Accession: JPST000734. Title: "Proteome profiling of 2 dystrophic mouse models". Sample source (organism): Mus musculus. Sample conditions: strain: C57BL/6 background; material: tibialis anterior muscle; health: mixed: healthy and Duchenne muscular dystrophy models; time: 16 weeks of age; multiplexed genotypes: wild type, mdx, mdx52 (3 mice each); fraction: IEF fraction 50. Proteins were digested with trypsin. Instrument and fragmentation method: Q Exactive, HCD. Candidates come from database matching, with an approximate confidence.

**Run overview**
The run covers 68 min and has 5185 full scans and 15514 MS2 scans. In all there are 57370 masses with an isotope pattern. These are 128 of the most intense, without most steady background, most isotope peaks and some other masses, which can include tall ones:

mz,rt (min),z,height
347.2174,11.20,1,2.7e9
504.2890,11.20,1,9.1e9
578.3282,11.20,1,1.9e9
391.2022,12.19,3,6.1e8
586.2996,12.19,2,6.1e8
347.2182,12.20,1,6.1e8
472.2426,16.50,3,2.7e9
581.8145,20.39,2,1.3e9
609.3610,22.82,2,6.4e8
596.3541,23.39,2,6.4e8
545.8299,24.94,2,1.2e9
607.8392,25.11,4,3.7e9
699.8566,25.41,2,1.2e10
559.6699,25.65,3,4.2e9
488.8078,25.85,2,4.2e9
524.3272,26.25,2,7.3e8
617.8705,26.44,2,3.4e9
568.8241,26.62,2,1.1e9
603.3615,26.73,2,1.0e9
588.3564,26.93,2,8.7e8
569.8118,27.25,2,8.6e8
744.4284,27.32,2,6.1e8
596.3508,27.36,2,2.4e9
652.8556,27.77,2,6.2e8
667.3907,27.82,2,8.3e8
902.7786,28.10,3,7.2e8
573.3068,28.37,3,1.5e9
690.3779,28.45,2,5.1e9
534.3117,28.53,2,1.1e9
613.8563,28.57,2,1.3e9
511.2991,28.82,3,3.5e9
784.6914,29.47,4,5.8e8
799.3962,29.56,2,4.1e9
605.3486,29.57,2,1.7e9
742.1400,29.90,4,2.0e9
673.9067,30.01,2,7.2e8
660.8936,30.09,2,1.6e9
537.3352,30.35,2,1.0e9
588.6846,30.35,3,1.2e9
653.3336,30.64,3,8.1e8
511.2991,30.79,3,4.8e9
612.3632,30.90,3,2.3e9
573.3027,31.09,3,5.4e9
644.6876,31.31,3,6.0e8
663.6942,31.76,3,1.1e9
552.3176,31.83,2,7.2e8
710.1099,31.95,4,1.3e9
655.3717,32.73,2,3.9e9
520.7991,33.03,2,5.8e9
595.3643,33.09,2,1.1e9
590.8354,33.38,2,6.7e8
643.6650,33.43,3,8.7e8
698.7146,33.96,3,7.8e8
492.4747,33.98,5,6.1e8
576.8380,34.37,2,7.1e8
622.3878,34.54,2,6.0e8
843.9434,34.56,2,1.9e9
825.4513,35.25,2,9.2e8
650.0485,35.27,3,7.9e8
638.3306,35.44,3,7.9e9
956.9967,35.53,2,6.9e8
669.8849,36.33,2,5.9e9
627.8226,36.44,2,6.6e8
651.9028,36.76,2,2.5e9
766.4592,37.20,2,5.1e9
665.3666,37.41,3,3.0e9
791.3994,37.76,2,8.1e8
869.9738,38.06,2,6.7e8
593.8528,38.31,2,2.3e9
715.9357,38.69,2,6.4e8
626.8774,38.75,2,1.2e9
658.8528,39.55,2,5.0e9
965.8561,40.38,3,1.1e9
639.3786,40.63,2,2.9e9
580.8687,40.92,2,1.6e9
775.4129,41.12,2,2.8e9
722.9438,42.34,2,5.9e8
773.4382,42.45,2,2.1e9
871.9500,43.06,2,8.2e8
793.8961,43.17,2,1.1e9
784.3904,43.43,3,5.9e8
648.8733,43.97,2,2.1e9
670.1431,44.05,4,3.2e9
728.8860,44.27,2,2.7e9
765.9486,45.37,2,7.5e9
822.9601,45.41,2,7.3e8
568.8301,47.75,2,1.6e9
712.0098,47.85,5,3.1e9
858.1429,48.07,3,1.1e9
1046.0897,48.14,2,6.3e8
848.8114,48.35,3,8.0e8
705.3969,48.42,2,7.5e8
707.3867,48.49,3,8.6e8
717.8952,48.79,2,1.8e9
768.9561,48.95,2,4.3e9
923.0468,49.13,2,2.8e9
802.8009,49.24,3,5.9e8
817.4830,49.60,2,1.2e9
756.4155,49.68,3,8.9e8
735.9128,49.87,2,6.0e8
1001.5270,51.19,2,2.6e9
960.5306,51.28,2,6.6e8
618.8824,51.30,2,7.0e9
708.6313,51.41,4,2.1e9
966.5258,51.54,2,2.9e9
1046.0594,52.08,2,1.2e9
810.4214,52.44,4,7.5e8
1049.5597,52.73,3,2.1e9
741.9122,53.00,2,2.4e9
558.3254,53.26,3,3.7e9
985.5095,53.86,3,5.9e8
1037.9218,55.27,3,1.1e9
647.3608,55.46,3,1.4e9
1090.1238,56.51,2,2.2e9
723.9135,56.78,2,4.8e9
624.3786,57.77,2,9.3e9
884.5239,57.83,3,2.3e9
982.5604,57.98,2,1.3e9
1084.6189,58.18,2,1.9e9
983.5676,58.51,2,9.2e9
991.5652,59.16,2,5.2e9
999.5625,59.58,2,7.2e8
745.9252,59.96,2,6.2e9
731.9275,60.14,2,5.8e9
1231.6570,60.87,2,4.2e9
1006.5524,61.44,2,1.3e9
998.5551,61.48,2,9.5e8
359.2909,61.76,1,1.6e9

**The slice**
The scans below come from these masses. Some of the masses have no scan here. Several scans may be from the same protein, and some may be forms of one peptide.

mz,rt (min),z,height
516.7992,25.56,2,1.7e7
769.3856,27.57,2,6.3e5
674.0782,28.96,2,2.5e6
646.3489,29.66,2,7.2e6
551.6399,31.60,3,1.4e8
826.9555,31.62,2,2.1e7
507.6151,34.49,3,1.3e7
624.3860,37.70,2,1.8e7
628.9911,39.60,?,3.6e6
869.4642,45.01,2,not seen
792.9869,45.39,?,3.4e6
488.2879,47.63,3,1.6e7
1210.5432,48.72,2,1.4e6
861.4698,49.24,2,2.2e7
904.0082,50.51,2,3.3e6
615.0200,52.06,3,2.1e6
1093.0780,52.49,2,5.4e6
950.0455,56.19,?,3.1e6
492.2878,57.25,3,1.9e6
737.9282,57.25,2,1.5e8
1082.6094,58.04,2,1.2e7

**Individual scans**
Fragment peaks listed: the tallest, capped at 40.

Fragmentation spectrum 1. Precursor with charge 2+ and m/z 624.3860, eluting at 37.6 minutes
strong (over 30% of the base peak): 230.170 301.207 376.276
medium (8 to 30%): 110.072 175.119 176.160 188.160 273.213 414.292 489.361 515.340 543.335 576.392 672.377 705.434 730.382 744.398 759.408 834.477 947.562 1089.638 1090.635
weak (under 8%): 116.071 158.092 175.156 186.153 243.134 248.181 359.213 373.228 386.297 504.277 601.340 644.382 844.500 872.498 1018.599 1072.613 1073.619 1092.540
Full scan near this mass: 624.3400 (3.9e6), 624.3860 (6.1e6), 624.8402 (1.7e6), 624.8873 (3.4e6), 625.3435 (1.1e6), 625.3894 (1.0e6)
Top candidate: (tmt)-ALEESLK(tmt)
Estimated confidence: 99%
Not ruled out: none close
Ion assignments: tag ion at 230.170, b1 at 301.207, y1 at 376.276, b3 at 543.335, y3 at 576.392, a1 at 273.213, b2 at 414.292, b5 at 759.408, b4 at 672.377, y4 at 705.434, y6 at 947.562, y2 at 489.361, y5 at 834.477, a3 at 515.340, b6 at 872.498, a2 at 386.297, int. LE at 243.134, a4 at 644.382, a6 at 844.500

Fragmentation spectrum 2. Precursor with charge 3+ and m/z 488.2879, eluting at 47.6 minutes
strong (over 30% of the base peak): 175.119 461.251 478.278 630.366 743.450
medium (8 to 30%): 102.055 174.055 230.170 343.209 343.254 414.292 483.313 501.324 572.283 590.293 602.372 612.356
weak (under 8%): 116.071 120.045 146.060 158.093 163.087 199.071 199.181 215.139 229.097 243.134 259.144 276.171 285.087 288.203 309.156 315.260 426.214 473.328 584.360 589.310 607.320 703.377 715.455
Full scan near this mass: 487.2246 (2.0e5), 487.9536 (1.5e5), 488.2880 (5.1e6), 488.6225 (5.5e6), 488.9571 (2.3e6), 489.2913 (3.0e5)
Top candidate: (tmt)-LASELLEW(kyn)IR
Estimated confidence: 90%
Not ruled out: none close
Ion assignments: b4 at 630.366, y3 at 478.278, y3-NH3 at 461.251, y1 at 175.119, b5 at 743.450, y4-NH3 at 590.293, a4 at 602.372, b3 at 501.324, b2 at 414.292, imm(E) at 102.055, b1 at 343.254, tag ion at 230.170, b4-H2O at 612.356, b3-H2O at 483.313, y1-NH3 at 158.093, a5 at 715.455, y4 at 607.320, a1 at 315.260, y2 at 288.203, int. EL-CO at 215.139, y5-NH3 at 703.377, int. EL at 243.134, y4-H2O at 589.310, a3 at 473.328

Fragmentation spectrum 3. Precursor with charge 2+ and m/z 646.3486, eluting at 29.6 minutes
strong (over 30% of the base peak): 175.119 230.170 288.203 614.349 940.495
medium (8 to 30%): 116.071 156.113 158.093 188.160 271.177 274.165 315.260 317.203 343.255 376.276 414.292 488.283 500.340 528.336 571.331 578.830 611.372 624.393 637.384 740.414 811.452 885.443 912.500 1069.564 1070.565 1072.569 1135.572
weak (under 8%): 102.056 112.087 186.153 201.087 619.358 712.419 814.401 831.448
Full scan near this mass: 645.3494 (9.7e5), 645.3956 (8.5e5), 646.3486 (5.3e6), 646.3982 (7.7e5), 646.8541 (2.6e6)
Top candidate: (tmt)-LANM(ox)EAEIR
Estimated confidence: 99%
Not ruled out: none close
Ion assignments: y2 at 288.203, tag ion at 230.170, precursor-CH4SO++ at 614.349, y1 at 175.119, b7-CH4SO at 940.495, b1 at 343.255, b5-CH4SO at 740.414, y8-CH4SO at 885.443, b3 at 528.336, b6-CH4SO at 811.452, b2 at 414.292, y4 at 488.283, a1 at 315.260, y1-NH3 at 158.093, y2-NH3 at 271.177, a3 at 500.340, b4-CH4SO at 611.372, imm(R-NH3) at 112.087, imm(E) at 102.056, y7-CH4SO at 814.401

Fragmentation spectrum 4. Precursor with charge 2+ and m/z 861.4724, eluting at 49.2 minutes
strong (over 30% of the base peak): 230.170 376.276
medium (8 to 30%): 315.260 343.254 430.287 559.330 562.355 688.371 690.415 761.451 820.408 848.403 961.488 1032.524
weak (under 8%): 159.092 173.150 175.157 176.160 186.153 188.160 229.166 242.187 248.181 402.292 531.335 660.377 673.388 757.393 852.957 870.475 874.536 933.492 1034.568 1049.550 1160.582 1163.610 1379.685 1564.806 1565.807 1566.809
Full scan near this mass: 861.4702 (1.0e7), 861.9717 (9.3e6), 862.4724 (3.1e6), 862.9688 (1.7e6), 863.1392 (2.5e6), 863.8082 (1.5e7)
Top candidate: (tmt)-ISEEC(cam)IAQWK(tmt)
Estimated confidence: 99%
Not ruled out: none close
Ion assignments: tag ion at 230.170, y1 at 376.276, y2 at 562.355, b1 at 343.254, a1 at 315.260, b5 at 848.403, y4 at 761.451, b4 at 688.371, b3 at 559.330, b6 at 961.488, b7 at 1032.524, b2 at 430.287, y3 at 690.415, a5 at 820.408, b8 at 1160.582, y9 at 1379.685, a4 at 660.377, a3 at 531.335, y3-NH3 at 673.388, y6 at 1034.568, a6 at 933.492, y5 at 874.536, imm(W) at 159.092, precursor-NH3++ at 852.957, y7 at 1163.610, a2 at 402.292

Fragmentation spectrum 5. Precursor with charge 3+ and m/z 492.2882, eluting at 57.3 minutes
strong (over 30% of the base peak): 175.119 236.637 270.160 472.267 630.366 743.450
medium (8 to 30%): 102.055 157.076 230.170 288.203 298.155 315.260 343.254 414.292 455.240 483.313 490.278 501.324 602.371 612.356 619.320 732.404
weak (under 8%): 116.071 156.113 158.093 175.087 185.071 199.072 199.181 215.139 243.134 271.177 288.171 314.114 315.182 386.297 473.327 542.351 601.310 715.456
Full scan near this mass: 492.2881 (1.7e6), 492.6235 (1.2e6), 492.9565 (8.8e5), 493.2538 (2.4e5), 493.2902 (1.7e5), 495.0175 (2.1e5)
Compared with scan 2, the neutral mass is about 12.00 Da heavier. Recurring here: that scan's b1, b2, b3, b4, b5, y1 and y2. Shifted by that mass: that scan's y3 to 490.278, y4 to 619.320.
Top candidate: (tmt)-LASELLEW(ox)IR
Estimated confidence: 90%
Not ruled out: none close
Ion assignments: b4 at 630.366, y3-H2O at 472.267, y1 at 175.119, b5 at 743.450, b2 at 414.292, b3 at 501.324, y4 at 619.320, b1 at 343.254, a4 at 602.371, tag ion at 230.170, imm(E) at 102.055, b3-H2O at 483.313, y3 at 490.278, y5 at 732.404, y2 at 288.203, b4-H2O at 612.356, a1 at 315.260, y4-H2O at 601.310, y1-NH3 at 158.093, a3 at 473.327, y2-NH3 at 271.177, a5 at 715.456, int. EL at 243.134, int. EL-CO at 215.139, a2 at 386.297

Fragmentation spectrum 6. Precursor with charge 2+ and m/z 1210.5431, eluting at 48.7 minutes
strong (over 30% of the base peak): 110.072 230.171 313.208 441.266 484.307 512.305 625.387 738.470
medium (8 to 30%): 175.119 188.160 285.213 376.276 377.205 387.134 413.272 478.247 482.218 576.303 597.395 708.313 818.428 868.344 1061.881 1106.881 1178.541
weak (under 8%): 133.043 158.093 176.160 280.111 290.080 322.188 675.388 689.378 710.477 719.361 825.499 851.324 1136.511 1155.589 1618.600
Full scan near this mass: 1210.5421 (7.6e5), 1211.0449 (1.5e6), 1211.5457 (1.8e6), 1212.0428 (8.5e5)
Top candidate: (tmt)-M(ox)QALISC(cam)EC(cam)TIC(cam)PEC(cam)FR
Estimated confidence: 99%
Not ruled out: none close
Ion assignments: tag ion at 230.171, b4-CH4SO at 625.387, b3-CH4SO at 512.305, b2-CH4SO at 441.266, b5-CH4SO at 738.470, y6 at 868.344, y5 at 708.313, y1 at 175.119, y3 at 482.218, precursor-CH4SO++ at 1178.541, b1 at 377.205, b3 at 576.303, y12 at 1618.600, b4 at 689.378, y1-NH3 at 158.093, imm(C(cam)) at 133.043, y6-NH3 at 851.324, y2 at 322.188, b6-CH4SO at 825.499

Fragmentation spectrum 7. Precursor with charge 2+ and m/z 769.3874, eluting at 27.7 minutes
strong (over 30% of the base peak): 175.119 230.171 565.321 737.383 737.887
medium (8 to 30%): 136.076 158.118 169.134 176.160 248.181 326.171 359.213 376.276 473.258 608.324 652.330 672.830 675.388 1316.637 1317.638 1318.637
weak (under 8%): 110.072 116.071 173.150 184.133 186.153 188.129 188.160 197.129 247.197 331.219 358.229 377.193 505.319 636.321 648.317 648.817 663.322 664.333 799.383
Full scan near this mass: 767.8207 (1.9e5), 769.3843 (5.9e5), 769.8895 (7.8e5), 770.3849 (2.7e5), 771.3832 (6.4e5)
Top candidate: (tmt)-ENYYSM(ox)EK(tmt)
Estimated confidence: 99%
Not ruled out: none close
Ion assignments: tag ion at 230.171, precursor-CH4SO++ M+1 at 737.887, precursor-CH4SO++ at 737.383, y1 at 376.276, b1 at 359.213, a3 at 608.324, b2 at 473.258, y4-CH4SO at 675.388, imm(Y) at 136.076, a1 at 331.219, y2 at 505.319, b3 at 636.321, b4 at 799.383

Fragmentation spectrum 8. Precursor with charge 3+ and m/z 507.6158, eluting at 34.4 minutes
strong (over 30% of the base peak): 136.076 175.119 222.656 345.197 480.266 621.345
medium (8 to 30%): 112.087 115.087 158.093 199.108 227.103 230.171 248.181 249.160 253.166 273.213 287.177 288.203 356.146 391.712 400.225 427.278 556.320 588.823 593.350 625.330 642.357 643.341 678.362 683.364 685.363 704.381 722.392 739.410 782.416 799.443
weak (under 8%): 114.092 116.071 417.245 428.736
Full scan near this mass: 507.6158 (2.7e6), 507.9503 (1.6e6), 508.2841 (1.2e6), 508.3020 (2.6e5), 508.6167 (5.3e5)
Top candidate: (tmt)-N(deam)YITPEELRR
Estimated confidence: 99%
Not ruled out: none close
Ion assignments: y1 at 175.119, b1 at 345.197, b3 at 621.345, y3++ at 222.656, a2 at 480.266, imm(Y) at 136.076, y6++ at 400.225, a3 at 593.350, b4 at 722.392, imm(R-NH3) at 112.087, tag ion at 230.171, y4++ at 287.177, b4-H2O at 704.381, y9++ at 588.823, int. PE at 227.103, int. TP at 199.108, y6-NH3 at 782.416, y1-NH3 at 158.093, int. PEELR at 625.330, y4-NH3 at 556.320, int. PEE at 356.146, y5-NH3 at 685.363, y6 at 799.443, y6-NH3++ at 391.712, y3-NH3 at 427.278

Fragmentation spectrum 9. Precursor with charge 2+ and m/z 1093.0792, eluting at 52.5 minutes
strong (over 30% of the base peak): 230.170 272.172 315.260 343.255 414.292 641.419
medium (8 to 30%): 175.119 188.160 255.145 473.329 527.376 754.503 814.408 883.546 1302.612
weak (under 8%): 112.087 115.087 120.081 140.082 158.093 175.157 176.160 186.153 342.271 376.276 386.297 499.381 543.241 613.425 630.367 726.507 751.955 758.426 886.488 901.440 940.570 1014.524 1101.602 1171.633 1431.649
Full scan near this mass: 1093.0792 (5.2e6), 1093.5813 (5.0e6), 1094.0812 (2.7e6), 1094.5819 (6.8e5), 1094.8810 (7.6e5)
Top candidate: (tmt)-IALNLEGC(cam)ALSPTSQEPR
Estimated confidence: 99%
Not ruled out: none close
Ion assignments: tag ion at 230.170, b2 at 414.292, b1 at 343.255, y2 at 272.172, b4 at 641.419, a1 at 315.260, b3 at 527.376, y1 at 175.119, y7 at 814.408, y12 at 1302.612, b5 at 754.503, y2-NH3 at 255.145, b6 at 883.546, y8 at 901.440, a2 at 386.297, y13 at 1431.649, a4 at 613.425, y1-NH3 at 158.093, a3 at 499.381, b9 at 1171.633, y9 at 1014.524, a5 at 726.507, b7 at 940.570, int. PTSQE at 543.241, imm(R-NH3) at 112.087

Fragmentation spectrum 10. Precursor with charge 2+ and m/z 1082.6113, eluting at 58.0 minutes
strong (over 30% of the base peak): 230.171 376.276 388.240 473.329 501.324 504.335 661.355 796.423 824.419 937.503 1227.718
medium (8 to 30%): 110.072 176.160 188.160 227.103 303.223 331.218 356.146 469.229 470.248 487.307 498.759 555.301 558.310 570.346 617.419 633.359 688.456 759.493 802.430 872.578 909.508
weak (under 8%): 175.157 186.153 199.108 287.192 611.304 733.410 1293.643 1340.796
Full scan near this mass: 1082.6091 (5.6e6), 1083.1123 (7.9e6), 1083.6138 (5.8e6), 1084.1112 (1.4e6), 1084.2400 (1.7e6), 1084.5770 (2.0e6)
Top candidate: (tmt)-TGLC(cam)YLPEELAALQK(tmt)
Estimated confidence: 99%
Not ruled out: none close
Ion assignments: tag ion at 230.171, b5 at 824.419, b4 at 661.355, y1 at 376.276, b6 at 937.503, y2 at 504.335, b3 at 501.324, a5 at 796.423, b2 at 388.240, y9 at 1227.718, a3 at 473.329, y3 at 617.419, a4 at 633.359, b1 at 331.218, y4 at 688.456, int. PEE at 356.146, a6 at 909.508, int. PE at 227.103, y5 at 759.493, a1 at 303.223, y2-NH3 at 487.307, y6 at 872.578, int. LPEE at 469.229, int. PE-CO at 199.108, y10 at 1340.796, int. PEELAA at 611.304

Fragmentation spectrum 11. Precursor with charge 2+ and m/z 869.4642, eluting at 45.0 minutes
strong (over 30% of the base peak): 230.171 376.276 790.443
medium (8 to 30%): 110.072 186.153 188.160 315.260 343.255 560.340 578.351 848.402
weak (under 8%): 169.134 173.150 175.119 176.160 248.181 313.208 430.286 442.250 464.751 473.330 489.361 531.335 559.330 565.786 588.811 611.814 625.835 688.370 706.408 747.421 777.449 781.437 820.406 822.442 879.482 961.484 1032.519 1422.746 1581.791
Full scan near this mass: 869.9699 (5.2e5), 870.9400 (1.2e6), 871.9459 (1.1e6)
Relative to scan 4, this peptide measures about 15.98 Da heavier. Recurring here: that scan's b1, b2, b3, b4, b5, b6, b7 and y1. Shifted by that mass: that scan's y2 to 578.351, y3 to 706.408, y4 to 777.449.
Top candidate: (tmt)-ISEEC(cam)IAQW(ox)K(tmt)
Estimated confidence: 90%
Not ruled out: none close
Ion assignments: tag ion at 230.171, y1 at 376.276, y2-H2O at 560.340, b5 at 848.402, a1 at 315.260, b1 at 343.255, y2 at 578.351, b4 at 688.370, b3 at 559.330, b2 at 430.286, a5 at 820.406, b7 at 1032.519, y4 at 777.449, b6 at 961.484, y3 at 706.408, a3 at 531.335

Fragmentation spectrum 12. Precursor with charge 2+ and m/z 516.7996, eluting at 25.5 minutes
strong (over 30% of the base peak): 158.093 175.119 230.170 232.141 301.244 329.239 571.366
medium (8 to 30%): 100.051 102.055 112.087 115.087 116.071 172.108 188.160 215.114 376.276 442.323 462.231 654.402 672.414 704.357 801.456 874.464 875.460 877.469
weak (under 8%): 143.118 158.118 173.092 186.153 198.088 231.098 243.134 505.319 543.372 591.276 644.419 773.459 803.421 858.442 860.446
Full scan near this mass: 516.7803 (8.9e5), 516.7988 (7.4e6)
Top candidate: (tmt)-VLETEGR
Estimated confidence: 99%
Not ruled out: none close
Ion assignments: y2 at 232.141, tag ion at 230.170, b1 at 329.239, y1-NH3 at 158.093, y1 at 175.119, b3 at 571.366, a1 at 301.244, b2 at 442.323, y4 at 462.231, b4 at 672.414, y2-NH3 at 215.114, y6 at 704.357, imm(R-NH3) at 112.087, b5 at 801.456, imm(E) at 102.055, b4-H2O at 654.402, int. LE at 243.134, a3 at 543.372, int. ET at 231.098, a5 at 773.459, a4 at 644.419, y5 at 591.276

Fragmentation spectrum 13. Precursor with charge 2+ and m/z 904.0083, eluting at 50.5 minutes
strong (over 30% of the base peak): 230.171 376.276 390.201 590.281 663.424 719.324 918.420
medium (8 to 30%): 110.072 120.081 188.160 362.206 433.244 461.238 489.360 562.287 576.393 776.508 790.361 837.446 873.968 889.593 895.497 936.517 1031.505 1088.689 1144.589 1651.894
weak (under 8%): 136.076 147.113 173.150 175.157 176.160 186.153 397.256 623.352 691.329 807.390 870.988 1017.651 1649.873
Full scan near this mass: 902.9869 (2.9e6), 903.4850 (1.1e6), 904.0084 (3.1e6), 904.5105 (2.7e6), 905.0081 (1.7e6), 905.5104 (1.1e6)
Top candidate: (tmt)-C(cam)AEEAQLISSLK(tmt)
Estimated confidence: 99%
Not ruled out: none close
Ion assignments: tag ion at 230.171, y1 at 376.276, y4 at 663.424, b6 at 918.420, b1 at 390.201, b4 at 719.324, b3 at 590.281, b7 at 1031.505, a1 at 362.206, b5 at 790.361, y3 at 576.393, b2 at 461.238, y2 at 489.360, y5 at 776.508, y6 at 889.593, b8 at 1144.589, a2 at 433.244, y8 at 1088.689, a3 at 562.287, precursor-NH3++ at 895.497, a4 at 691.329, y7 at 1017.651

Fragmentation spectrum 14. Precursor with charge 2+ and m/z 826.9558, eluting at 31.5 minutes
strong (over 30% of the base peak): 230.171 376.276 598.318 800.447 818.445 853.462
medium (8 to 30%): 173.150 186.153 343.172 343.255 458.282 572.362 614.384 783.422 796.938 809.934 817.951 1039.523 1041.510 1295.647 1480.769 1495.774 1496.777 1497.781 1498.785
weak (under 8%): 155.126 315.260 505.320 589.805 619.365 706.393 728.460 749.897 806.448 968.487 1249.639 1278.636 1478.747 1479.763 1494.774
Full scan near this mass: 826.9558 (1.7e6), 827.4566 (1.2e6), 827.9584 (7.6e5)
Top candidate: (tmt)-IDRADFSNEK(tmt)
Estimated confidence: 99%
Not ruled out: none close
Ion assignments: tag ion at 230.171, b5 at 800.447, y5 at 853.462, y1 at 376.276, y8++ at 598.318, precursor-NH3++ at 818.445, b2 at 458.282, b5-NH3 at 783.422, precursor-H2O++ at 817.951, b1 at 343.255, int. DRA at 343.172, y7 at 1039.523, b3 at 614.384, a1 at 315.260, y2 at 505.320, y4 at 706.393, y3 at 619.365, y8-NH3++ at 589.805, y6 at 968.487

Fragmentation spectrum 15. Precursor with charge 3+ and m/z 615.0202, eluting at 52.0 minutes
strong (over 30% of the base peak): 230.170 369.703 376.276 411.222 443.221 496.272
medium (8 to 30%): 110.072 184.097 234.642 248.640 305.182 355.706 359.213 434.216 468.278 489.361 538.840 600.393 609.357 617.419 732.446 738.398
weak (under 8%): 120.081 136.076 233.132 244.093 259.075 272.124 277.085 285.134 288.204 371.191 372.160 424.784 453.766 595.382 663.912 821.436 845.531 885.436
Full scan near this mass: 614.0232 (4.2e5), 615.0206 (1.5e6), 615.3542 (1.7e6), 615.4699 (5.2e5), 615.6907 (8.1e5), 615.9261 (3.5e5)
Top candidate: (tmt)-EHLEM(ox)LIDQLK(tmt)
Estimated confidence: 99%
Not ruled out: none close
Ion assignments: b5++ at 443.221, b2 at 496.272, y1 at 376.276, b4++ at 369.703, tag ion at 230.170, y2 at 489.361, y4 at 732.446, b1 at 359.213, y3 at 617.419, b3 at 609.357, y3-NH3 at 600.393, b3++ at 305.182, b4 at 738.398, a2 at 468.278, imm(H) at 110.072, b2++ at 248.640, b5-H2O++ at 434.216, int. EM(ox) at 277.085, y5 at 845.531, b5-CH4SO at 821.436, int. EM(ox)-H2O at 259.075, b5 at 885.436, int. DQ at 244.093

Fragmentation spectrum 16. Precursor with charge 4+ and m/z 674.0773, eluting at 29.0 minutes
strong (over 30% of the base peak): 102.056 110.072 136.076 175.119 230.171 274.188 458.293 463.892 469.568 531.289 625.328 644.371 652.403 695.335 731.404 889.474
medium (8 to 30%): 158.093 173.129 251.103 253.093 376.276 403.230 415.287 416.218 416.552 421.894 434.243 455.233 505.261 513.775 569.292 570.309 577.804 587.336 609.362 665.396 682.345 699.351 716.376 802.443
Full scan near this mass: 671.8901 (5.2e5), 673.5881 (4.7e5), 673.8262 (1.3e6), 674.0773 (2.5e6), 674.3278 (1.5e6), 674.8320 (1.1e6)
Top candidate: (tmt)-GK(succ)EEMLNQHDYESASLQEVR with an M+1 precursor
Estimated confidence: 40%
Not ruled out: none close
Ion assignments: tag ion at 230.171, imm(H) at 110.072, y2 at 274.188, imm(Y) at 136.076, y6 at 731.404, y1 at 175.119, y4 at 531.289, y8 at 889.474, imm(E) at 102.056, y5 at 644.371, y7 at 802.443, y3 at 403.230, y1-NH3 at 158.093

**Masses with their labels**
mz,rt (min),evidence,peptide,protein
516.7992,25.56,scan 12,(tmt)-VLETEGR,Crot
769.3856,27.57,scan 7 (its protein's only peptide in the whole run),(tmt)-ENYYSM(ox)EK(tmt),Ahnak2 (rests on one peptide)
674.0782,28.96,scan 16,(tmt)-GK(succ)EEMLNQHDYESASLQEVR with an M+1 precursor (only a guess),"Actn3, if the peptide is right"
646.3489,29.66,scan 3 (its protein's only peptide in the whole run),(tmt)-LANM(ox)EAEIR,Mbl1 (rests on one peptide)
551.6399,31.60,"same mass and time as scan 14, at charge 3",(tmt)-IDRADFSNEK(tmt),Acyp2
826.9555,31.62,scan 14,(tmt)-IDRADFSNEK(tmt),Acyp2
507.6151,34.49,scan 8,(tmt)-N(deam)YITPEELRR,Actn3
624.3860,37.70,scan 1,(tmt)-ALEESLK(tmt),Crot (or a close relative)
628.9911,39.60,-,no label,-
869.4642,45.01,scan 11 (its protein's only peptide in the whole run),(tmt)-ISEEC(cam)IAQW(ox)K(tmt),Yars1 (rests on one peptide)
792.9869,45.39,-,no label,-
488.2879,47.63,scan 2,(tmt)-LASELLEW(kyn)IR,Actn3 (or a close relative)
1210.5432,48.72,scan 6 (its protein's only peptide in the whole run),(tmt)-M(ox)QALISC(cam)EC(cam)TIC(cam)PEC(cam)FR,Rnf31 (rests on one peptide)
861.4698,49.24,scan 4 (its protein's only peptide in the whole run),(tmt)-ISEEC(cam)IAQWK(tmt),Yars1 (rests on one peptide)
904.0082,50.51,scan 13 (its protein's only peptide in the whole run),(tmt)-C(cam)AEEAQLISSLK(tmt),Eps15 (rests on one peptide)
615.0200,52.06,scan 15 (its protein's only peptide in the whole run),(tmt)-EHLEM(ox)LIDQLK(tmt),Gcc2 (rests on one peptide)
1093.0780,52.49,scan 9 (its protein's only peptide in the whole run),(tmt)-IALNLEGC(cam)ALSPTSQEPR,Ogfr (rests on one peptide)
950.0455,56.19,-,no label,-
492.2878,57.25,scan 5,(tmt)-LASELLEW(ox)IR,Actn3 (or a close relative)
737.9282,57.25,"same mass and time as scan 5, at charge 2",(tmt)-LASELLEW(ox)IR,Actn3 (or a close relative)
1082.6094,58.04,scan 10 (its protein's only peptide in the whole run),(tmt)-TGLC(cam)YLPEELAALQK(tmt),Flii (rests on one peptide)

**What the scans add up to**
- Scans 1 and 12: 2 peptides of Peroxisomal carnitine O-octanoyltransferase (Crot, Q9DC50). These scans cover residues 27-33 and 346-352 of its 612 residues. 1 of the peptides could also come from a close relative.
- Scans 2, 5 and 8: 2 peptides of Alpha-actinin-3 (Actn3, O88990). These scans cover residues 295-304 and 849-858 of its 900 residues. 1 of the peptides could also come from a close relative. Scan 16 may belong here too.